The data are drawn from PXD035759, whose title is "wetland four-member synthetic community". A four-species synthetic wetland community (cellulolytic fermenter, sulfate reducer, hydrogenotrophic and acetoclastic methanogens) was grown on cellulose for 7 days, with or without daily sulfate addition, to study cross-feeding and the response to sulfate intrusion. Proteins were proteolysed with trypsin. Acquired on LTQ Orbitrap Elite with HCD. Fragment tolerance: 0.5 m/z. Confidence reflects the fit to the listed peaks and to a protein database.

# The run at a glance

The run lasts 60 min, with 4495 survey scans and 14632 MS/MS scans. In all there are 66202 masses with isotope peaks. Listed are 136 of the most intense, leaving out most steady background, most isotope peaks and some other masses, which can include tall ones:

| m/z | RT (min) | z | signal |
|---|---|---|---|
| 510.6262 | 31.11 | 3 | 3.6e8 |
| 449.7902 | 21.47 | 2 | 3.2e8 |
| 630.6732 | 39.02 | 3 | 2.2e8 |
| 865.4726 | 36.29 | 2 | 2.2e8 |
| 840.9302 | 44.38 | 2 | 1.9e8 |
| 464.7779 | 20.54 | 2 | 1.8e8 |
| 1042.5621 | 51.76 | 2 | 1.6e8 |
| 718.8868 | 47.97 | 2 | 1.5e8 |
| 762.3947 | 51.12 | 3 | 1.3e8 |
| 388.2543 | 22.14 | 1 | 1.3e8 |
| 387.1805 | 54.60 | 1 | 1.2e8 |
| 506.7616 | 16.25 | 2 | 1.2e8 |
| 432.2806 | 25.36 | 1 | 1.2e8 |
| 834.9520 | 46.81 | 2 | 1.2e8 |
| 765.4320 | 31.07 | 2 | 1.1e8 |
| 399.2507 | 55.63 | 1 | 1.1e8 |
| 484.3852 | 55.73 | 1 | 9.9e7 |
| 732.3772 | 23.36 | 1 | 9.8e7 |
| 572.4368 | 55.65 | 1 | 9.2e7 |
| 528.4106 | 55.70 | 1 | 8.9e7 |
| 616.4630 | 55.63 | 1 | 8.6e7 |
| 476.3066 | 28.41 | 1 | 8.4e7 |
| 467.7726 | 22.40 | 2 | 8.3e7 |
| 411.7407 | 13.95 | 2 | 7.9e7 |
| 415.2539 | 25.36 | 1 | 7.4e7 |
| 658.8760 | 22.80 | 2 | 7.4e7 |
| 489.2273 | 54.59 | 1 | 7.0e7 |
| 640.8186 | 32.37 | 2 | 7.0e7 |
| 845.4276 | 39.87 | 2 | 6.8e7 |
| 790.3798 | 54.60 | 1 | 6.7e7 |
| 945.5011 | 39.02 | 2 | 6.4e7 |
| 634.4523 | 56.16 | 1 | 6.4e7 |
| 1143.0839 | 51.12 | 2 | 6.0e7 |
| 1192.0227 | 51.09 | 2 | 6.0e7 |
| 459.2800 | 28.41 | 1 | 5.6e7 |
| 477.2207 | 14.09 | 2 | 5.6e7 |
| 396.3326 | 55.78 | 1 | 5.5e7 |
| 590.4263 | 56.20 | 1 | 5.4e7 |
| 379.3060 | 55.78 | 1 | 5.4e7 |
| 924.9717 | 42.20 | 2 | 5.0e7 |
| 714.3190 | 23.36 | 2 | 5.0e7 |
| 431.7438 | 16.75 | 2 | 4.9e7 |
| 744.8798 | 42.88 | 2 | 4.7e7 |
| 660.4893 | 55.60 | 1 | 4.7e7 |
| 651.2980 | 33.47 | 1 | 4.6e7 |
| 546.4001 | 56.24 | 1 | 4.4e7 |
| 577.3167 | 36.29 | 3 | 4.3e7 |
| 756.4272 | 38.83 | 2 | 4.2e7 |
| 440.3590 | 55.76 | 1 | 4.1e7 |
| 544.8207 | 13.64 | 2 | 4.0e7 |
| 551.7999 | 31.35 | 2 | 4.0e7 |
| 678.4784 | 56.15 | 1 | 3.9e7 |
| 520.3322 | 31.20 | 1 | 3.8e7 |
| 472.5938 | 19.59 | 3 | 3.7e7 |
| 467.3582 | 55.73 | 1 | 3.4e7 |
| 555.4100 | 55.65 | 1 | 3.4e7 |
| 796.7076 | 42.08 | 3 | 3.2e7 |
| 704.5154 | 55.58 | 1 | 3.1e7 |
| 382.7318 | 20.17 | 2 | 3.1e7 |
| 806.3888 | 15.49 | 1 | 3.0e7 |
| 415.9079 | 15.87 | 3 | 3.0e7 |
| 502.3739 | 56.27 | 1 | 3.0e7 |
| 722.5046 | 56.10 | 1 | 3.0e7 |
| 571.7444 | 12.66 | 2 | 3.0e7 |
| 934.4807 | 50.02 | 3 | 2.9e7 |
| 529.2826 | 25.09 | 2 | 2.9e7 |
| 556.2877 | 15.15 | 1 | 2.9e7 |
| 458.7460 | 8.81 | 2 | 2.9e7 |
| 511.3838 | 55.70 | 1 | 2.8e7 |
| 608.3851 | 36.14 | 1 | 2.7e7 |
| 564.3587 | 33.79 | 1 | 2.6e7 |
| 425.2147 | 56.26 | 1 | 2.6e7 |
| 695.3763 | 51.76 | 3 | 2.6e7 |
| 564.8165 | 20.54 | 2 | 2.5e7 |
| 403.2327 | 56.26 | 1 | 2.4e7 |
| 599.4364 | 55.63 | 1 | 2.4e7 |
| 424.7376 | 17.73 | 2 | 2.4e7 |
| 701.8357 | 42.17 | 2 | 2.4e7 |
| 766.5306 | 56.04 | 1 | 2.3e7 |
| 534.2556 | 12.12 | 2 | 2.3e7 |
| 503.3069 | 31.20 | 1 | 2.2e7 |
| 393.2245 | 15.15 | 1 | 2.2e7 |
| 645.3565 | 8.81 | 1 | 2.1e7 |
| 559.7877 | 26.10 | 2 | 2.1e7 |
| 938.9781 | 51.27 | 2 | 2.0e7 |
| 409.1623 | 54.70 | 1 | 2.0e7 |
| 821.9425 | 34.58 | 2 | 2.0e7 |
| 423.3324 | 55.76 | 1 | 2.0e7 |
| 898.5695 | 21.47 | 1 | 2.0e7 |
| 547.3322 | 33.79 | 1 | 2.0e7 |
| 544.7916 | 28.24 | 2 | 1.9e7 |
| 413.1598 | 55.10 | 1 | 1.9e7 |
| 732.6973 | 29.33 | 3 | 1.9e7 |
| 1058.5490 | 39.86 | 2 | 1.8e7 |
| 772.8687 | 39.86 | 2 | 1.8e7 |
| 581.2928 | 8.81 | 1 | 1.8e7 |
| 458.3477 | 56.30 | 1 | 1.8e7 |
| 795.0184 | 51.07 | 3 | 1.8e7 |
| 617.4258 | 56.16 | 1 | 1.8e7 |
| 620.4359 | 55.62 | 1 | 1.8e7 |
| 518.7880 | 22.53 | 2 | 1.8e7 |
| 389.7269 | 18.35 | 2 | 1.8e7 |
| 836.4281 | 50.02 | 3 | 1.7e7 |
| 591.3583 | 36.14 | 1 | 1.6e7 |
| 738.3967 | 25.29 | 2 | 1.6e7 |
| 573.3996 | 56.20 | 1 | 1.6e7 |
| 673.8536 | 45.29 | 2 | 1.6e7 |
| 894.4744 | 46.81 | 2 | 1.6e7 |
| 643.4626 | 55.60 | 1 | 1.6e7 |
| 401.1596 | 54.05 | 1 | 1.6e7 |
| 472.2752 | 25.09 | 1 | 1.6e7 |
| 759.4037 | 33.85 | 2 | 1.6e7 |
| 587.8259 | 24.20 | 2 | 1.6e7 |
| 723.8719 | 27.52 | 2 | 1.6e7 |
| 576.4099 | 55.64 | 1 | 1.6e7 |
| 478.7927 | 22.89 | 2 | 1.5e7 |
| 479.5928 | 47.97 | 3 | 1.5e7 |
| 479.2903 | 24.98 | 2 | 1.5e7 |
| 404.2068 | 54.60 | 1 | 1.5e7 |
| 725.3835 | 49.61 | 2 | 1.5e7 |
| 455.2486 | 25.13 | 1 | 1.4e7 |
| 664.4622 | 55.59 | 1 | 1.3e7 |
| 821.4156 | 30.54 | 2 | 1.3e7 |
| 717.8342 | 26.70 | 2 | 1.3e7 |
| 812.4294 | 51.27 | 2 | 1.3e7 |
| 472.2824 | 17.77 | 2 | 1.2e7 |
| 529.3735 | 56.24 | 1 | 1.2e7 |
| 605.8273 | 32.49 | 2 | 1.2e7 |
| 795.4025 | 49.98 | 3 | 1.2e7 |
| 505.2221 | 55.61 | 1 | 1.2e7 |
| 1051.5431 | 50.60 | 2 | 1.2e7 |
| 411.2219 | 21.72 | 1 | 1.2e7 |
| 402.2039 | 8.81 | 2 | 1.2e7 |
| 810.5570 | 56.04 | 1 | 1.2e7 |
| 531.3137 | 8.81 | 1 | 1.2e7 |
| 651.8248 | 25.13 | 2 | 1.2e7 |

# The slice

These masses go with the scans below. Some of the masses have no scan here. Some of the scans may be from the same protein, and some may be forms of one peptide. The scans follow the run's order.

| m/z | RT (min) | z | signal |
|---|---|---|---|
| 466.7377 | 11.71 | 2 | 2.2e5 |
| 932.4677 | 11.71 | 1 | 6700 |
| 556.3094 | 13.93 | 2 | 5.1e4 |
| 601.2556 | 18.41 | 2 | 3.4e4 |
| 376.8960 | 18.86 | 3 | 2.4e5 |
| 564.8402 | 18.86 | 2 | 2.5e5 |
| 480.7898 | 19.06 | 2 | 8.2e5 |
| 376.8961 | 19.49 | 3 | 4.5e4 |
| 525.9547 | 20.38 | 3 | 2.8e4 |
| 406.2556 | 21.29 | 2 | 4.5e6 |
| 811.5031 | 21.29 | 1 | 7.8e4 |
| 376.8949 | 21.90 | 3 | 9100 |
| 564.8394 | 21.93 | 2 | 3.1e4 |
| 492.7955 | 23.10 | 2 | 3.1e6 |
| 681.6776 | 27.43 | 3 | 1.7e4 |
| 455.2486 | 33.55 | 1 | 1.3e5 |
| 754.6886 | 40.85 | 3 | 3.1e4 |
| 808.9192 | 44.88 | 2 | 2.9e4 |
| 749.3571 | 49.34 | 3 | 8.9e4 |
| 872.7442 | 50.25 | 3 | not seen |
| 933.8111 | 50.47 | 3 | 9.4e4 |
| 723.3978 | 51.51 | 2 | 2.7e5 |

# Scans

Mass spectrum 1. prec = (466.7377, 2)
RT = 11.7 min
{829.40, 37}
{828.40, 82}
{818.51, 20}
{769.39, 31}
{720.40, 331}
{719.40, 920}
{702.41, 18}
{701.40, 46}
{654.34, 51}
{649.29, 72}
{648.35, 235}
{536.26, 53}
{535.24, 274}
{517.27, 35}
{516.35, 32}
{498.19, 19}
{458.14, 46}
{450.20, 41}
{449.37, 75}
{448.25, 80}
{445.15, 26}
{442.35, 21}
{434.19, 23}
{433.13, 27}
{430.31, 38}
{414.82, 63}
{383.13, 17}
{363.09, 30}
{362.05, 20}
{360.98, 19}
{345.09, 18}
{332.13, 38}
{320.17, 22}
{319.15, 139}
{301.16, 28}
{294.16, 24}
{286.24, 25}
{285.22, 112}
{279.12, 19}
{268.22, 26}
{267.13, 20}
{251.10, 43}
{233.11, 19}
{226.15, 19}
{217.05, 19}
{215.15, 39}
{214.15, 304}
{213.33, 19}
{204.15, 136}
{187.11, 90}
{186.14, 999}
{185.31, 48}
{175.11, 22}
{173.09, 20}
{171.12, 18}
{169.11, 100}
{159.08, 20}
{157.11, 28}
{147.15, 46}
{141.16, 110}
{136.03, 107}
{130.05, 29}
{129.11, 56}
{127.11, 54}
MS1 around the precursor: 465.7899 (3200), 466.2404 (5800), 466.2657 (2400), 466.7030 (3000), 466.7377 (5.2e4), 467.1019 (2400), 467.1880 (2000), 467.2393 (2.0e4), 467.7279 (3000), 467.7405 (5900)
Sequence: NVALSEDGK (99%)
Source protein: Flagellar Assembly Protein A N-terminal region domain-containing protein (Ccel_2021, B8I3M4)
Assignments:
129.11 y(1)-18
147.15 y(1)
186.14 a(2)
204.15 y(2)
214.15 b(2)
285.22 b(3)
301.16 y(3)-18
319.15 y(3)
430.31 y(4)-18
448.25 y(4)
517.27 y(5)-18
535.24 y(5)
536.26 y(5) isotope
648.35 y(6)
649.29 y(6) isotope
719.40 y(7)
720.40 y(7) isotope
769.39 b(8)-17

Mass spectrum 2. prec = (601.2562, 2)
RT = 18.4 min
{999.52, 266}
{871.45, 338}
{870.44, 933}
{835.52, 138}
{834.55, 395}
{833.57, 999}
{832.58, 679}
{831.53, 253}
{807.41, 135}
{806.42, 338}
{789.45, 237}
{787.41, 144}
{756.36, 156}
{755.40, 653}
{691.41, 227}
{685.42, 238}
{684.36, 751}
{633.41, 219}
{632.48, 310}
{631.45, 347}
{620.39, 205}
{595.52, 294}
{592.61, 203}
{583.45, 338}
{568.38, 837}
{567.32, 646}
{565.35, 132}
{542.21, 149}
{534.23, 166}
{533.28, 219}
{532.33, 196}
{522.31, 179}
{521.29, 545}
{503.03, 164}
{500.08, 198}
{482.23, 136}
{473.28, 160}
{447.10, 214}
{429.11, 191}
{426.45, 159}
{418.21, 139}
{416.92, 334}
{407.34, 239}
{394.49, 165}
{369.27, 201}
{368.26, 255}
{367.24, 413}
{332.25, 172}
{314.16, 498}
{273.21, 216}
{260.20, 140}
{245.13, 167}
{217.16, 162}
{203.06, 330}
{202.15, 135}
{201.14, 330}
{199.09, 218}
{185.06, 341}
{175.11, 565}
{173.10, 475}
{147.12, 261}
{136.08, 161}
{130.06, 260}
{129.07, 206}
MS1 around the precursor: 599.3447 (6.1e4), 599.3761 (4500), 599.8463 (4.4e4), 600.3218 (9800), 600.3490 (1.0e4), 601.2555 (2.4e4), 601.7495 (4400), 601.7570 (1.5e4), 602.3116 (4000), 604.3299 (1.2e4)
Sequence: DSEDAYNM(ox)LK (99%)
Source protein: dTTP/UTP pyrophosphatase (Ccel_2565, B8I6Q1)
Assignments:
129.07 y(1)-18
136.08 imm Y
147.12 y(1)
175.11 a(2)
185.06 b(2)-18
203.06 b(2)
260.20 y(2)
314.16 b(3)-18
332.25 b(3)
407.34 y(3)
429.11 b(4)-18
447.10 b(4)
500.08 b(5)-18 or y(8)^2+
521.29 y(4)
522.31 y(4) isotope
684.36 y(5)
685.42 y(5) isotope
755.40 y(6)
756.36 y(6) isotope
870.44 y(7)
871.45 y(7) isotope
999.52 y(8)

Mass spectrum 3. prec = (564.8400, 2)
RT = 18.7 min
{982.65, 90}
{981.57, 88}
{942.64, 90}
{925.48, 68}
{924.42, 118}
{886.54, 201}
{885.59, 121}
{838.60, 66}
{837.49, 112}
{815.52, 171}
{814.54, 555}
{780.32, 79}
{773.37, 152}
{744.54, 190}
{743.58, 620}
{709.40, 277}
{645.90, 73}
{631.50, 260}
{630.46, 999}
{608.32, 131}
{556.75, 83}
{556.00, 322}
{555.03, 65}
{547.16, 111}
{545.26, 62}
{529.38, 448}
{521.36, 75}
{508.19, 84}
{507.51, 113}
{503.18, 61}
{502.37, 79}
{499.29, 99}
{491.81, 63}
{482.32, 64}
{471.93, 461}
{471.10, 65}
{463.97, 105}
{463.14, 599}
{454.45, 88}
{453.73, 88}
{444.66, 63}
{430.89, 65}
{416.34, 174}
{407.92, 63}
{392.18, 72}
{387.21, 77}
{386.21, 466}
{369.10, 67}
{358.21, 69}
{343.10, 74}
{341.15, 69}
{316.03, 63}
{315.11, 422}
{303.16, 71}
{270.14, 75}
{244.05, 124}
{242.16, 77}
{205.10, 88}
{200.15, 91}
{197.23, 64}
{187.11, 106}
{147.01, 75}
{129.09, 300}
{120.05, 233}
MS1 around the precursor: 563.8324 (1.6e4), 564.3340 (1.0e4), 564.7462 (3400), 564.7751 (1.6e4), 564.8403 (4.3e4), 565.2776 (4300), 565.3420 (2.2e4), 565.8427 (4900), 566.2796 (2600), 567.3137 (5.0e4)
Sequence: ADQAITILRK (99%)
Source protein: Flagellar Assembly Protein A N-terminal region domain-containing protein (Ccel_2021, B8I3M4)
Assignments:
129.09 y(1)-18
147.01 y(1)
187.11 b(2)
303.16 y(2)
315.11 b(3)
358.21 a(4)
369.10 b(4)-17
386.21 b(4)
387.21 b(4) isotope
407.92 y(7)^2+
416.34 y(3)
471.93 y(8)^2+
482.32 b(5)-17
491.81 b(9)^2+
499.29 b(5)
529.38 y(4)
556.00 p-18^2+
630.46 y(5)
631.50 y(5) isotope
743.58 y(6)
744.54 y(6) isotope
814.54 y(7)
815.52 y(7) isotope
942.64 y(8)
982.65 b(9)

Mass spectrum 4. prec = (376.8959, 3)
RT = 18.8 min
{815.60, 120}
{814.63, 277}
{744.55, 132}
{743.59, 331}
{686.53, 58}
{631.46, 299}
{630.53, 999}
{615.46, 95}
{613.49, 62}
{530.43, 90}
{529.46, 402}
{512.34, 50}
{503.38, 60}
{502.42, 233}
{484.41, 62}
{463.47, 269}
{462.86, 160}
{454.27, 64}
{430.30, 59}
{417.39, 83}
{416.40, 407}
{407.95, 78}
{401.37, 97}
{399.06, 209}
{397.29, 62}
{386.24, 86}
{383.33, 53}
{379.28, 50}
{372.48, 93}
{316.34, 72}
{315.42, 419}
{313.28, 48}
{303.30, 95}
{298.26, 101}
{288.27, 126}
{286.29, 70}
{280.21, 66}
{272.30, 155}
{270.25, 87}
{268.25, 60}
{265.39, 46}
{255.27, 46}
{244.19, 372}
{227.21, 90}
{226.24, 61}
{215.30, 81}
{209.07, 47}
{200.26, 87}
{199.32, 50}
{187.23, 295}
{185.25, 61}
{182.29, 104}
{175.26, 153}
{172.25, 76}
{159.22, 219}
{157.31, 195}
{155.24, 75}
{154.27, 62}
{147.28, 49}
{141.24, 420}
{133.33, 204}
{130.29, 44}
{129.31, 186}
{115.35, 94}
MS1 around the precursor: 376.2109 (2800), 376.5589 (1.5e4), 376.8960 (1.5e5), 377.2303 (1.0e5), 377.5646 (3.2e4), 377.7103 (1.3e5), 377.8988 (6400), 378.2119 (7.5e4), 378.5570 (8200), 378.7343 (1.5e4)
The same neutral mass as scan 3, in a different charge state and at about the same time. Shared peaks include scan 3's y(1), y(2), y(3), y(4), y(5), y(6), y(7) and y(7)^2+.
Sequence: ADQAITILRK (99%)
Source protein: Flagellar Assembly Protein A N-terminal region domain-containing protein (Ccel_2021, B8I3M4)
Assignments:
147.28 y(1)
159.22 a(2)
187.23 b(2)
265.39 y(4)^2+
272.30 y(7)^3+
286.29 y(2)-17
298.26 b(3)-17
303.30 y(2)
372.48 y(6)^2+
386.24 b(4)
399.06 y(7)-18^2+
407.95 y(7)^2+
416.40 y(3)
417.39 y(3) isotope
462.86 y(8)-18^2+
529.46 y(4)
530.43 y(4) isotope
613.49 y(5)-17
630.53 y(5)
631.46 y(5) isotope
743.59 y(6)
744.55 y(6) isotope
814.63 y(7)
815.60 y(7) isotope

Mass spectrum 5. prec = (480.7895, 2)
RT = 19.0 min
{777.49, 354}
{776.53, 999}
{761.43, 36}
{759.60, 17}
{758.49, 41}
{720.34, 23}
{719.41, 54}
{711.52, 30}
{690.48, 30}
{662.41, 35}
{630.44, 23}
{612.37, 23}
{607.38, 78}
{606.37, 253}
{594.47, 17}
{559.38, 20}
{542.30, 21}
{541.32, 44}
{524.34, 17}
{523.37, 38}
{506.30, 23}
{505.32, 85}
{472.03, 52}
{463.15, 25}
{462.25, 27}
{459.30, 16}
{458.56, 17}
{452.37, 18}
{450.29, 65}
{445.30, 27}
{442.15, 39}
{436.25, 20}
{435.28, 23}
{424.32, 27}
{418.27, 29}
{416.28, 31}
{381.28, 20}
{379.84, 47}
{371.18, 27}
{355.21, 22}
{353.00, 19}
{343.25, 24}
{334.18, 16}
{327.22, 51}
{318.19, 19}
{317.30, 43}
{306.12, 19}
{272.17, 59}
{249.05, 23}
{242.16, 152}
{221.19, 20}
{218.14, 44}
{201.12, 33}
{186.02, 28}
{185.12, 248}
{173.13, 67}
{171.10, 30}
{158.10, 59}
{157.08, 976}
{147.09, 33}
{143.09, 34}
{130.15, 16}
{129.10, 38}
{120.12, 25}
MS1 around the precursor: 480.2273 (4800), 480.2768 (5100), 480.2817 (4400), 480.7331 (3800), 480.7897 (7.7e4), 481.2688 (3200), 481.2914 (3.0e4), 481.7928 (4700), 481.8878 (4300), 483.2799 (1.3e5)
Sequence: AIGLTSTVAK (99%)
Source protein: RNA methyltransferase, TrmH family, group 3 (Ccel_3320, B8I153)
Assignments:
129.10 y(1)-18
147.09 y(1)
157.08 a(2)
185.12 b(2)
201.12 y(2)-17
218.14 y(2)
242.16 b(3)
317.30 y(3)
327.22 a(4)
355.21 b(4)
418.27 y(4)
445.30 y(9)^2+
505.32 y(5)
506.30 y(5) isotope
606.37 y(6)
607.38 y(6) isotope
719.41 y(7)
720.34 y(7) isotope
758.49 y(8)-18
759.60 y(8)-18 isotope
776.53 y(8)
777.49 y(8) isotope

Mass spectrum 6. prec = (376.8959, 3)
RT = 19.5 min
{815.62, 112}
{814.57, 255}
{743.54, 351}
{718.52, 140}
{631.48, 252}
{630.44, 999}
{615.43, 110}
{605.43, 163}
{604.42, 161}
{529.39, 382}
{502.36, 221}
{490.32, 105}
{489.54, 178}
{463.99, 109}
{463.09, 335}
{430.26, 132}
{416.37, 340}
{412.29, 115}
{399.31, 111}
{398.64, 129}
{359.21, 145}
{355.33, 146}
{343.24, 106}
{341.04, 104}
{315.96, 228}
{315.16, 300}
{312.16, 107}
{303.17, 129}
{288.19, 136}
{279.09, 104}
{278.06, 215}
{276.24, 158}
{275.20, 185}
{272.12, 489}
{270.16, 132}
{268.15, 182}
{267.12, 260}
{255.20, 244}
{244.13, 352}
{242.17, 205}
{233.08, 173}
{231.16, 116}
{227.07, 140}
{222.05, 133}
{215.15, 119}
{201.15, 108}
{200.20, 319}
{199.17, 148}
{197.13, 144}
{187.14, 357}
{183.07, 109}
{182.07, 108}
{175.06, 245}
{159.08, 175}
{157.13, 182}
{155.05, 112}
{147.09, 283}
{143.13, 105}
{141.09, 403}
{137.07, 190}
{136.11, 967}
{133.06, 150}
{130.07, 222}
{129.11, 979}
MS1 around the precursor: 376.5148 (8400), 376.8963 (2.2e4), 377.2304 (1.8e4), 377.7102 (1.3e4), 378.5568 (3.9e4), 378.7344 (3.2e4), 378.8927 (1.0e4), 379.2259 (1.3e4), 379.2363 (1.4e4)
The same precursor as scan 4. Recurring here: that scan's b(2), y(1), y(2), y(3), y(4), y(5), y(6) and y(7).
Sequence: ADQAITILRK (98%)
Source protein: Flagellar Assembly Protein A N-terminal region domain-containing protein (Ccel_2021, B8I3M4)
Assignments:
129.11 y(1)-18
147.09 y(1)
159.08 a(2)
187.14 b(2)
303.17 y(2)
315.16 b(3)
416.37 y(3)
529.39 y(4)
630.44 y(5)
631.48 y(5) isotope
743.54 y(6)
814.57 y(7)
815.62 y(7) isotope

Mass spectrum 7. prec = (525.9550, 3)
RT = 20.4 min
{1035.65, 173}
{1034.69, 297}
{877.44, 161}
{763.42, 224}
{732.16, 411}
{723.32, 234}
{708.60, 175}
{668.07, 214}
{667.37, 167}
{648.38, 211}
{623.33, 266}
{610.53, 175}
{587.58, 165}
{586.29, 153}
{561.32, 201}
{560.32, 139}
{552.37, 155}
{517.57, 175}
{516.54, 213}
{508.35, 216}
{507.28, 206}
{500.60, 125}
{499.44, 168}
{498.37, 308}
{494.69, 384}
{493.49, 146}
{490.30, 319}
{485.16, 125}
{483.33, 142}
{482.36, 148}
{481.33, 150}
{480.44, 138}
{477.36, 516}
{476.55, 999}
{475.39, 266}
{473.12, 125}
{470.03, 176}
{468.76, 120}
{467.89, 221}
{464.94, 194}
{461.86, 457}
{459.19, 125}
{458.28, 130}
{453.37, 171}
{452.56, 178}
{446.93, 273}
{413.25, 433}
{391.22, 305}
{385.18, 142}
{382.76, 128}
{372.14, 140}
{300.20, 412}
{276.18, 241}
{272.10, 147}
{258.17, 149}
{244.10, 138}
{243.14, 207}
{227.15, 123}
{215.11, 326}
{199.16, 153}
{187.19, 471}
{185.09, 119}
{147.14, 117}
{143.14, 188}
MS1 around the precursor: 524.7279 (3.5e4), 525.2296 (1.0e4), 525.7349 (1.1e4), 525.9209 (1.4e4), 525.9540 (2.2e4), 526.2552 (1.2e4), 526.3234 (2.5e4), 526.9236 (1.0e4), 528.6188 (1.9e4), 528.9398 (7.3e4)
Sequence: IENGKPTLTDFGRK (99%)
Source protein: Extracellular solute-binding protein family 1 (Ccel_2458, B8I622)
Assignments:
147.14 y(1)
215.11 a(2)
243.14 b(2)
490.30 y(4)-17
507.28 y(4)
610.53 y(11)^2+
667.37 y(12)^2+
723.32 y(6)
732.16 y(13)^2+
1034.69 y(9)
1035.65 y(9) isotope

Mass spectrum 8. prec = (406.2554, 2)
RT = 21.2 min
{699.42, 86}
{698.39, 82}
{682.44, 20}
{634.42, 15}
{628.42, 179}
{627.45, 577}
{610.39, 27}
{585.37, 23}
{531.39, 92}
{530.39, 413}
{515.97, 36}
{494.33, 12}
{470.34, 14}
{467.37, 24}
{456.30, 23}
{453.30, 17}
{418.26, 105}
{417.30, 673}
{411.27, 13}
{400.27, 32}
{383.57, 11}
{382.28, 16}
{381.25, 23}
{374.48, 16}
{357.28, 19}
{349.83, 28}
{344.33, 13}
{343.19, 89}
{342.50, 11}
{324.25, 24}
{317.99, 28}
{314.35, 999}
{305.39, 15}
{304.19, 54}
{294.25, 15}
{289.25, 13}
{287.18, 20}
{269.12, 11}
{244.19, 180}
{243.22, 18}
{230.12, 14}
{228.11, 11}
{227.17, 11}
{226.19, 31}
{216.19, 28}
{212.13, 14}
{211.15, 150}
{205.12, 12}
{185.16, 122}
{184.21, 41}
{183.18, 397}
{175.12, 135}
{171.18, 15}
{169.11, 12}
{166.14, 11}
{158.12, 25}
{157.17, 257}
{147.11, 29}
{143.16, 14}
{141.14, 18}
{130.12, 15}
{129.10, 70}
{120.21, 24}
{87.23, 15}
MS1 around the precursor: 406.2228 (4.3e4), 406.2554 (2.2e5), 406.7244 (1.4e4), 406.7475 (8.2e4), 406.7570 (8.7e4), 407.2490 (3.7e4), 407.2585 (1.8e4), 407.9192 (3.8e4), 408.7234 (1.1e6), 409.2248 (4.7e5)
Sequence: LAPILER (95%)
Source protein: Phospho-2-dehydro-3-deoxyheptonate aldolase (Ccel_2880, B8I874)
Assignments:
157.17 a(2) or y(1)-18
175.12 y(1)
185.16 b(2)
287.18 y(2)-17
304.19 y(2)
314.35 y(5)^2+
349.83 y(6)^2+
400.27 y(3)-17
417.30 y(3)
418.26 y(3) isotope
530.39 y(4)
531.39 y(4) isotope
610.39 y(5)-17
627.45 y(5)
628.42 y(5) isotope
698.39 y(6)

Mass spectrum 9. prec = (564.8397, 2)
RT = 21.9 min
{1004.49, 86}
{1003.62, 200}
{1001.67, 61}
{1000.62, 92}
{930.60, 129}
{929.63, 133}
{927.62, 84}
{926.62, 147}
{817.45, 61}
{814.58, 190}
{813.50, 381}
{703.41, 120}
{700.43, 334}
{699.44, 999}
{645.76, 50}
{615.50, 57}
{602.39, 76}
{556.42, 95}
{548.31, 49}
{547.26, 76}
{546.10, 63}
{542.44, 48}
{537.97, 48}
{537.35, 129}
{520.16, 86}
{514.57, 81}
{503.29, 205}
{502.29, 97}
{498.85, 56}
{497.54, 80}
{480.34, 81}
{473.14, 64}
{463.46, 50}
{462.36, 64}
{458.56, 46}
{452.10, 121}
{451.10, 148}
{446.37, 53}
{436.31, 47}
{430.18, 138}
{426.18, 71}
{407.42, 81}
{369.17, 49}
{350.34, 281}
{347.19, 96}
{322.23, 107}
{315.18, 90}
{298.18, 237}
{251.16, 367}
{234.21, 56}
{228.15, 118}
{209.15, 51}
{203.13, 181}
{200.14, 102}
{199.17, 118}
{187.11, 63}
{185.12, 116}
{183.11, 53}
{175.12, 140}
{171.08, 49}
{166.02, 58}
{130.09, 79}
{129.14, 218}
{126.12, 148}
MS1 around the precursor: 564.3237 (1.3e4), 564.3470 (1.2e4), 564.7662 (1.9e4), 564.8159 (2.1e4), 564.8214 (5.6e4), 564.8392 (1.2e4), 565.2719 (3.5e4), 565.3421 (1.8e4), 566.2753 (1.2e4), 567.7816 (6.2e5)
Sequence: KADQAITILR (90%)
Source protein: Flagellar Assembly Protein A N-terminal region domain-containing protein (Ccel_2021, B8I3M4)
Assignments:
175.12 y(1)
183.11 b(2)-17
298.18 b(3)-17
315.18 b(3)
426.18 b(4)-17
502.29 y(4)
615.50 y(5)
813.50 a(8)
926.62 a(9)
929.63 y(8)
1000.62 y(9)
1001.67 y(9) isotope

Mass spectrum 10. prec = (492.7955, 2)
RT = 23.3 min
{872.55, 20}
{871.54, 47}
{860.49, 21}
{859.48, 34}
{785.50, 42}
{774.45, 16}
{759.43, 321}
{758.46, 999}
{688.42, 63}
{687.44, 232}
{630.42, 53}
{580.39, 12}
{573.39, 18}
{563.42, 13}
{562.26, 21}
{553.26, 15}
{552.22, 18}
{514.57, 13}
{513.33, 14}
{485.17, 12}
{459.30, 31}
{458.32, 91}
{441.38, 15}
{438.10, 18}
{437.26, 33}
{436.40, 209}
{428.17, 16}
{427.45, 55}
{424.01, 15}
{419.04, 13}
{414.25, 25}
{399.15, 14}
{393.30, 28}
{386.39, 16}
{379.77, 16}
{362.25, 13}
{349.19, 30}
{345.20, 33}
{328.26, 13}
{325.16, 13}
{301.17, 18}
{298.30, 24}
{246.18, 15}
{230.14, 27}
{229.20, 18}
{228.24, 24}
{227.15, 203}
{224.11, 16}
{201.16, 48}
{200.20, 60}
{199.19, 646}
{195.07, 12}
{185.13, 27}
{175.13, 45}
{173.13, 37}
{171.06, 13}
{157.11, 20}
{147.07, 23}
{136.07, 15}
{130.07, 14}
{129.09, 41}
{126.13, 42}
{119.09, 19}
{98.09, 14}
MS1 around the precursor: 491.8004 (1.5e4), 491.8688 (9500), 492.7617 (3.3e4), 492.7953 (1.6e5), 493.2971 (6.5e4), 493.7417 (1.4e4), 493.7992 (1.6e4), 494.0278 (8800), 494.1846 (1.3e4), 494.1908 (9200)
Sequence: LIAGGDIVAR (99%)
Source protein: Flagellar Assembly Protein A N-terminal region domain-containing protein (Ccel_2021, B8I3M4)
Assignments:
175.13 y(1)
199.19 a(2)
227.15 b(2)
298.30 b(3)
345.20 y(3)
436.40 y(9)^2+
458.32 y(4)
459.30 y(4) isotope
630.42 y(6)
687.44 y(7)
688.42 y(7) isotope
758.46 y(8)
759.43 y(8) isotope
871.54 y(9)
872.55 y(9) isotope

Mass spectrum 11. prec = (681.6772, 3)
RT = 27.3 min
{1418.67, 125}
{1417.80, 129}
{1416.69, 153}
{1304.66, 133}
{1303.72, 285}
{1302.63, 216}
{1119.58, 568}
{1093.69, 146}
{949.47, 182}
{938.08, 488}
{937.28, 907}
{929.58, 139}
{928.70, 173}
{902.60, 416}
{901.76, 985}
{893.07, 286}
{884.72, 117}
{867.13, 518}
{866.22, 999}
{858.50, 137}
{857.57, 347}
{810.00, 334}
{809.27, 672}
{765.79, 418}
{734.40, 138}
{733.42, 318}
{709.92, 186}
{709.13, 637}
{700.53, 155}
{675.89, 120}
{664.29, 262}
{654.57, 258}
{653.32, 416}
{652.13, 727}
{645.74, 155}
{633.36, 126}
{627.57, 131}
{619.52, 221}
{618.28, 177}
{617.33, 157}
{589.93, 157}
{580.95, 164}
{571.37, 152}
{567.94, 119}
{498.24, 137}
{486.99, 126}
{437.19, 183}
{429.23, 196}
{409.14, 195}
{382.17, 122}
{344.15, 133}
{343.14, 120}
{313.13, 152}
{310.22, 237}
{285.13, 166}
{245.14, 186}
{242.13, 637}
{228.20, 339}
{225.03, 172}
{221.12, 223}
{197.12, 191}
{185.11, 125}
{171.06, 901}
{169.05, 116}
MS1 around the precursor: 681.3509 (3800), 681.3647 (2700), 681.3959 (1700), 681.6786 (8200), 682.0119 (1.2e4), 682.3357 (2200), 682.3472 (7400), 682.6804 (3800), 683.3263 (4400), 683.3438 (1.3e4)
Sequence: GLAANSINPNTKEPYYYK (99%)
Source protein: Extracellular solute-binding protein family 1 (Ccel_2458, B8I622)
Assignments:
171.06 b(2)
242.13 b(3)
310.22 y(2)
313.13 b(4)
409.14 b(5)-18
618.28 y(4)-18
652.13 y(10)^2+
675.89 p-18^3+
709.13 y(11)^2+
733.42 y(5)
734.40 y(5) isotope
765.79 y(12)^2+
809.27 y(13)^2+
866.22 y(14)^2+
901.76 y(15)^2+
937.28 y(16)^2+
1302.63 y(10)
1416.69 y(11)
1417.80 y(11) isotope

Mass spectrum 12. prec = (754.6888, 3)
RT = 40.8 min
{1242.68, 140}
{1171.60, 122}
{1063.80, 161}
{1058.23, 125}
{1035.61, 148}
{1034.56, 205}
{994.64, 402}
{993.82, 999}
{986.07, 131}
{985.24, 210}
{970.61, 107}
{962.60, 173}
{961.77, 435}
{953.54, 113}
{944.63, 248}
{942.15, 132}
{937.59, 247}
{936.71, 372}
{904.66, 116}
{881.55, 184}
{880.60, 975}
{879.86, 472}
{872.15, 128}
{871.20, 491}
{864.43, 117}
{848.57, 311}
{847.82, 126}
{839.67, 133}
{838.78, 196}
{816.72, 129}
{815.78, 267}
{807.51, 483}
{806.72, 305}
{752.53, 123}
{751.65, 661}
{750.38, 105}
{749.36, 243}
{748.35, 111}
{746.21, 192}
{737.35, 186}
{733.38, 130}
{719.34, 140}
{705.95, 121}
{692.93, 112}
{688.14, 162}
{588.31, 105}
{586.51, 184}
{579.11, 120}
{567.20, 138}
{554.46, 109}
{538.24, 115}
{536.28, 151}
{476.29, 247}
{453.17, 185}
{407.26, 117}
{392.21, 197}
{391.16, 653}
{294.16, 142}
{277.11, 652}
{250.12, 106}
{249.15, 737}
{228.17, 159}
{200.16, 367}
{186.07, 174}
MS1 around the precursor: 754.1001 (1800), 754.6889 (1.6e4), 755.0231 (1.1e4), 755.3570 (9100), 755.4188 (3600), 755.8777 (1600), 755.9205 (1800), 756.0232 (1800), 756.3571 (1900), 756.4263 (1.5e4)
Sequence: FENIEQGAMAHGINVDELM(ox)K (99%)
Source protein: DUF1858 domain-containing protein (Ccel_1108, B8HZW7)
Assignments:
249.15 a(2)
277.11 b(2)
294.16 y(2)
391.16 b(3)
392.21 b(3) isotope
407.26 y(3)
476.29 a(4) or y(13)-18^3+
536.28 y(4)
586.51 y(10)^2+
705.95 y(19)^3+
733.38 y(6)-17 or a(6)
751.65 y(14)^2+
806.72 b(15)^2+
815.78 y(15)^2+
864.43 y(7)
879.86 y(16)^2+
936.71 y(17)^2+
985.24 b(18)^2+
993.82 y(18)^2+
1034.56 y(9)
1035.61 y(9) isotope
1058.23 y(19)^2+
1171.60 y(10)
1242.68 y(11)

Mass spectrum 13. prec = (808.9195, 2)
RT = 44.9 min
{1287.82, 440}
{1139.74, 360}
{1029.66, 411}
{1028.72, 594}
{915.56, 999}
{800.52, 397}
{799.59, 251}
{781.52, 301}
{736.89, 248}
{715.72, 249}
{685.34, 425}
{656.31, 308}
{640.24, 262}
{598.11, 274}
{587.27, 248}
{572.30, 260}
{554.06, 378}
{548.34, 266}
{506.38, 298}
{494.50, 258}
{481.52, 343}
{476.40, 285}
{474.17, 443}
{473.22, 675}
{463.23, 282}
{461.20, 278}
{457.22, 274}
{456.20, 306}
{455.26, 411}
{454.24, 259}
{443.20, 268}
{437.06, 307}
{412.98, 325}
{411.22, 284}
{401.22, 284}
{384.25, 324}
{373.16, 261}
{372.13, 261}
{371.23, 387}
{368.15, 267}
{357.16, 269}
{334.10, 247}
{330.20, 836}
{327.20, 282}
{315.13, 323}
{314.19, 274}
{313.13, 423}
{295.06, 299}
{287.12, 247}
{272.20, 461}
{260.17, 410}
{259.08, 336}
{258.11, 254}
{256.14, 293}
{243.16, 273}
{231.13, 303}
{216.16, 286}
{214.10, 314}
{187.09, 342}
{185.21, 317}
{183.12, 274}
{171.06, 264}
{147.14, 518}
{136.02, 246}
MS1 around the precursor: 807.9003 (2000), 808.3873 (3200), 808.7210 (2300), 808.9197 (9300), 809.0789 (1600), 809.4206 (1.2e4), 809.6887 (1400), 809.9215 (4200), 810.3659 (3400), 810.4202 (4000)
Sequence: SNQMQIDDVINVLK (99%)
Source protein: Phospho-2-dehydro-3-deoxyheptonate aldolase (Ccel_2880, B8I874)
Assignments:
147.14 y(1)
243.16 y(2)-17
260.17 y(2)
313.13 b(3)-17
330.20 b(3)
443.20 b(4)-18
455.26 y(4)-18
461.20 b(4)
473.22 y(4)
572.30 b(5)-17
685.34 y(6) or b(6)-17
800.52 y(7)
915.56 y(8)
1028.72 y(9)
1029.66 y(9) isotope
1287.82 y(11)

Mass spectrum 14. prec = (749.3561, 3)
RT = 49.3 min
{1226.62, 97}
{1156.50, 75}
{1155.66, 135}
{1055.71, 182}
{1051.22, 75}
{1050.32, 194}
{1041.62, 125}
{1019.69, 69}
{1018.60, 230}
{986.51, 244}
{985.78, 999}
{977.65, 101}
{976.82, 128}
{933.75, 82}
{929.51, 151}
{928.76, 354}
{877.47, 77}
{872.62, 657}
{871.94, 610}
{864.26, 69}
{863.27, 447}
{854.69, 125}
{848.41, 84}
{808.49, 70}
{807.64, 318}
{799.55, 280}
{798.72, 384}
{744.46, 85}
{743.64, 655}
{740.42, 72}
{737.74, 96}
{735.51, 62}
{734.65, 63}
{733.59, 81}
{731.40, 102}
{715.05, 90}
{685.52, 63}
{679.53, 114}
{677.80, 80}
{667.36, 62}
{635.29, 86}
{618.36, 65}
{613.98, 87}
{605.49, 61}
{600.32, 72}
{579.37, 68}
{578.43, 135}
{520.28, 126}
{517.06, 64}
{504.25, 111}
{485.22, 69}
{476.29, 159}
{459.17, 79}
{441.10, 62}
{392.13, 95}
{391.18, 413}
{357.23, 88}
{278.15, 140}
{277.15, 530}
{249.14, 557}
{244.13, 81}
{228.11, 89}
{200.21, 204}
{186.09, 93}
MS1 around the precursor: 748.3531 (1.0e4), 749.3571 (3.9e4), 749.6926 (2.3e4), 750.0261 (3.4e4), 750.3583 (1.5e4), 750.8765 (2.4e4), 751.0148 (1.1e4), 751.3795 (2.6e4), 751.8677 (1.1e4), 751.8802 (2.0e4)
Against scan 12, the neutral mass is about 16.00 Da lighter. Recurring here: that scan's b(2). Moved by the same mass: scan 12's y(2) to 278.15, y(4) to 520.28, y(7) to 848.41, y(9) to 1018.60, y(10) to 1155.66.
Sequence: FENIEQGAMAHGINVDELMK (99%)
Source protein: DUF1858 domain-containing protein (Ccel_1108, B8HZW7)
Assignments:
249.14 a(2)
277.15 b(2)
278.15 y(2)
391.18 b(3) or y(3)
476.29 a(4)
504.25 b(4)
520.28 y(4)
578.43 y(10)^2+
613.98 y(11)^2+
618.36 y(5)-17
635.29 y(5)
679.53 y(12)^2+
715.05 y(13)^2+
807.64 y(15)^2+
848.41 y(7)
871.94 y(16)^2+
928.76 y(17)^2+ or b(17)^2+
985.78 y(18)^2+
1018.60 y(9)
1019.69 y(9) isotope
1041.62 b(19)-18^2+ or y(19)-17^2+
1050.32 y(19)^2+ or b(19)^2+
1155.66 y(10)
1156.50 y(10) isotope
1226.62 y(11)

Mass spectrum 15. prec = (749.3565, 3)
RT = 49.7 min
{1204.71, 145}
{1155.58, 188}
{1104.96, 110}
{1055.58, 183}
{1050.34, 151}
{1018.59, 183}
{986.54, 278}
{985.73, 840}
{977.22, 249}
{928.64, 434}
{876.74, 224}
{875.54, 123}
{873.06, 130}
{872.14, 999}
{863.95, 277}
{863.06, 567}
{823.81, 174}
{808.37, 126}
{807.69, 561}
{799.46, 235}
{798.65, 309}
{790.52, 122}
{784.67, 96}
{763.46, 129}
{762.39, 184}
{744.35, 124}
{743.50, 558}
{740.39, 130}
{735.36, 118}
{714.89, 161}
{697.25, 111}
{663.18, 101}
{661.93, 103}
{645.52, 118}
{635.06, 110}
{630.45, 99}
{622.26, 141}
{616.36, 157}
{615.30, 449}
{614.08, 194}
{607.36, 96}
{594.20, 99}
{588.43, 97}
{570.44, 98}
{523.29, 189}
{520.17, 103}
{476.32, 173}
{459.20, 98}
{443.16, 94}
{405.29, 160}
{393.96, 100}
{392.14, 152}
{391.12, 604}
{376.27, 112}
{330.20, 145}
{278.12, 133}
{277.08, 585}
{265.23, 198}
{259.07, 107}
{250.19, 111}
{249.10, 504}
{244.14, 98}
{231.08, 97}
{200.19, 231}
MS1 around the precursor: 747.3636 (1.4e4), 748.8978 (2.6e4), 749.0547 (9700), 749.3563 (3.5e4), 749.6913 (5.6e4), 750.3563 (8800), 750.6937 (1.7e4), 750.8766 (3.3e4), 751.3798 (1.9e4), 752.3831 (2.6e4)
Same precursor as scan 14 and at about the same time. The peaks in common include that scan's y(4), y(9), y(10), y(11)^2+, y(13)^2+, y(15)^2+, y(16)^2+ and y(18)^2+.
Sequence: FENIEQGAMAHGINVDELMK (99%)
Source protein: DUF1858 domain-containing protein (Ccel_1108, B8HZW7)
Assignments:
249.10 a(2)
259.07 b(2)-18
277.08 b(2)
278.12 y(2)
391.12 b(3) or y(3)
520.17 y(4)
614.08 y(11)^2+
714.89 y(13)^2+
807.69 y(15)^2+
863.06 y(16)-18^2+
872.14 y(16)^2+
928.64 y(17)^2+ or b(17)^2+
985.73 y(18)^2+
1018.59 y(9)
1050.34 b(19)^2+ or y(19)^2+
1155.58 y(10)

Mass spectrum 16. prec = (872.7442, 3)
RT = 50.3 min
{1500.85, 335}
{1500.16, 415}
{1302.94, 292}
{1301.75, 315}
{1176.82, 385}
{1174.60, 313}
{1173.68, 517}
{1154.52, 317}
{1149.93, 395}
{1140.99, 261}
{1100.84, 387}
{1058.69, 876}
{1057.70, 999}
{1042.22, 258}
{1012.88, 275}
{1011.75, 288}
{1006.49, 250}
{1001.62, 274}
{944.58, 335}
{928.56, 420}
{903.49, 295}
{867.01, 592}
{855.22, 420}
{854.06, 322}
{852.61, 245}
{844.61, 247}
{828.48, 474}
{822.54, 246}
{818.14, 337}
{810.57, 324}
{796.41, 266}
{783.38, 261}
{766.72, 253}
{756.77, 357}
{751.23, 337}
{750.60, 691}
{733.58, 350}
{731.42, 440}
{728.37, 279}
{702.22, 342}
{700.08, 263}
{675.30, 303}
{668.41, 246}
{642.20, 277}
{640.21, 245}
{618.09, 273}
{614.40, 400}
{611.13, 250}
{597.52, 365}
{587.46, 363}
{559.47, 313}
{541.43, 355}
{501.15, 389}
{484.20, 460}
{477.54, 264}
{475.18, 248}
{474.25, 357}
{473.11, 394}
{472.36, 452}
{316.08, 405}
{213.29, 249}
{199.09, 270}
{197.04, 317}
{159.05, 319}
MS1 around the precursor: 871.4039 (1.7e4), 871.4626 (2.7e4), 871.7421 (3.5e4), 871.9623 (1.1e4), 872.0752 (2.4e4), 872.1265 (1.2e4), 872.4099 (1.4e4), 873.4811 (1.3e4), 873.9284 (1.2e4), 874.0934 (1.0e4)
Sequence: unknown

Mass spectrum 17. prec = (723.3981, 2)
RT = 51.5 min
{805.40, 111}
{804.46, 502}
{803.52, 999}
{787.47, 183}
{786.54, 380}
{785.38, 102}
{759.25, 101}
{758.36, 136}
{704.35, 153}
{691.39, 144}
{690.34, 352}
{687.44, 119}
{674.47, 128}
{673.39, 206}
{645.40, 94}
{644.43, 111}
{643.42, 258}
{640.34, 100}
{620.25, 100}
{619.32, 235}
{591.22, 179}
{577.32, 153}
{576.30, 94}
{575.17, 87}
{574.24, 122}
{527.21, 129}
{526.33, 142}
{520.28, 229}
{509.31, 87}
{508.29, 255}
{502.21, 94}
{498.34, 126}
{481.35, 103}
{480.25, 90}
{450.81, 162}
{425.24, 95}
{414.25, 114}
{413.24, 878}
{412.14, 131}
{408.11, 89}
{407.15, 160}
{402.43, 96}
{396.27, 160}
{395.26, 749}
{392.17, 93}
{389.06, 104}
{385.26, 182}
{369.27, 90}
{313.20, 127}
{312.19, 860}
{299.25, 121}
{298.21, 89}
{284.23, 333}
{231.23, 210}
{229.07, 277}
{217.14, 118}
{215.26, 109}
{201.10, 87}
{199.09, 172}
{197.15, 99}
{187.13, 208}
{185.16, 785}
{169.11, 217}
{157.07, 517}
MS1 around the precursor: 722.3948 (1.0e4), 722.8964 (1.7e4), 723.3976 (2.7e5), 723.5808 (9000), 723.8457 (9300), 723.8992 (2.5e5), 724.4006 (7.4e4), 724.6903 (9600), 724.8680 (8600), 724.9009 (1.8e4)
Sequence: AIVEYNLPVDTIV (99%)
Source protein: Ribosomal protein L14E (Ccel_0781, B8I802)
Assignments:
157.07 a(2)
185.16 b(2)
231.23 y(2)
284.23 b(3)
385.26 a(4)
395.26 b(4)-18
396.27 b(4)-18 isotope
413.24 b(4)
414.25 b(4) isotope
576.30 b(5)
643.42 y(6)
644.43 y(6) isotope
673.39 b(6)-17
690.34 b(6)
691.39 b(6) isotope
803.52 b(7)
804.46 b(7) isotope

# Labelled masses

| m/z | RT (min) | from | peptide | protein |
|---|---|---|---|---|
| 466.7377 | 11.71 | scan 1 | NVALSEDGK | Flagellar Assembly Protein A N-terminal region domain-containing protein (B8I3M4) |
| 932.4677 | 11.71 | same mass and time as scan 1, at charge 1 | NVALSEDGK | Flagellar Assembly Protein A N-terminal region domain-containing protein (B8I3M4) |
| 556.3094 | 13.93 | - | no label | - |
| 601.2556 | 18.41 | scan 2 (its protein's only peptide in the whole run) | DSEDAYNM(ox)LK | Ccel_2565 (rests on one peptide) |
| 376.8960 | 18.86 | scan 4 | ADQAITILRK | Flagellar Assembly Protein A N-terminal region domain-containing protein (B8I3M4) |
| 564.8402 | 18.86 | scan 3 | ADQAITILRK | Flagellar Assembly Protein A N-terminal region domain-containing protein (B8I3M4) |
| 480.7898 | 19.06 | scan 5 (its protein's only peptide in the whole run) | AIGLTSTVAK | RNA methyltransferase, TrmH family, group 3 (B8I153) (rests on one peptide) |
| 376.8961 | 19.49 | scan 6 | ADQAITILRK | Flagellar Assembly Protein A N-terminal region domain-containing protein (B8I3M4) |
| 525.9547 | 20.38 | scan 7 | IENGKPTLTDFGRK | Extracellular solute-binding protein family 1 (B8I622) |
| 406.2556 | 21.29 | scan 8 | LAPILER | Phospho-2-dehydro-3-deoxyheptonate aldolase (B8I874) |
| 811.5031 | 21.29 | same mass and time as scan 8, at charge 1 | LAPILER | Phospho-2-dehydro-3-deoxyheptonate aldolase (B8I874) |
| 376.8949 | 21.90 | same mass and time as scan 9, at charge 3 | KADQAITILR | Flagellar Assembly Protein A N-terminal region domain-containing protein (B8I3M4) |
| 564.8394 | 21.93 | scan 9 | KADQAITILR | Flagellar Assembly Protein A N-terminal region domain-containing protein (B8I3M4) |
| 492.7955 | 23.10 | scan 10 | LIAGGDIVAR | Flagellar Assembly Protein A N-terminal region domain-containing protein (B8I3M4) |
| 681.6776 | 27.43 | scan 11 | GLAANSINPNTKEPYYYK | Extracellular solute-binding protein family 1 (B8I622) |
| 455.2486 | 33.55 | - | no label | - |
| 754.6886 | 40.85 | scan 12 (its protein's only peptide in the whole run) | FENIEQGAMAHGINVDELM(ox)K | DUF1858 domain-containing protein (B8HZW7) (rests on one peptide) |
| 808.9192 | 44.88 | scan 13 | SNQMQIDDVINVLK | Phospho-2-dehydro-3-deoxyheptonate aldolase (B8I874) |
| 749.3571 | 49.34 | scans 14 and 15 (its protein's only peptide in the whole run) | FENIEQGAMAHGINVDELMK | DUF1858 domain-containing protein (B8HZW7) (rests on one peptide) |
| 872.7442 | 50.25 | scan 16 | no label | - |
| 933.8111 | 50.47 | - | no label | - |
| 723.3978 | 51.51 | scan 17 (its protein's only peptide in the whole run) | AIVEYNLPVDTIV | Ribosomal protein L14E (B8I802) (rests on one peptide) |

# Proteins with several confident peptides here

- Scans 1, 3, 4, 6, 9 and 10: 4 peptides of Flagellar Assembly Protein A N-terminal region domain-containing protein (Ccel_2021, B8I3M4). These scans cover residues 157-165, 257-266 and 358-368 of its 463 residues.
- Scans 7 and 11: 2 peptides of Extracellular solute-binding protein family 1 (Ccel_2458, B8I622). These scans cover residues 406-419 and 448-465 of its 588 residues.
- Scans 8 and 13: 2 peptides of Phospho-2-dehydro-3-deoxyheptonate aldolase (Ccel_2880, B8I874). These scans cover residues 9-22 and 329-335 of its 341 residues.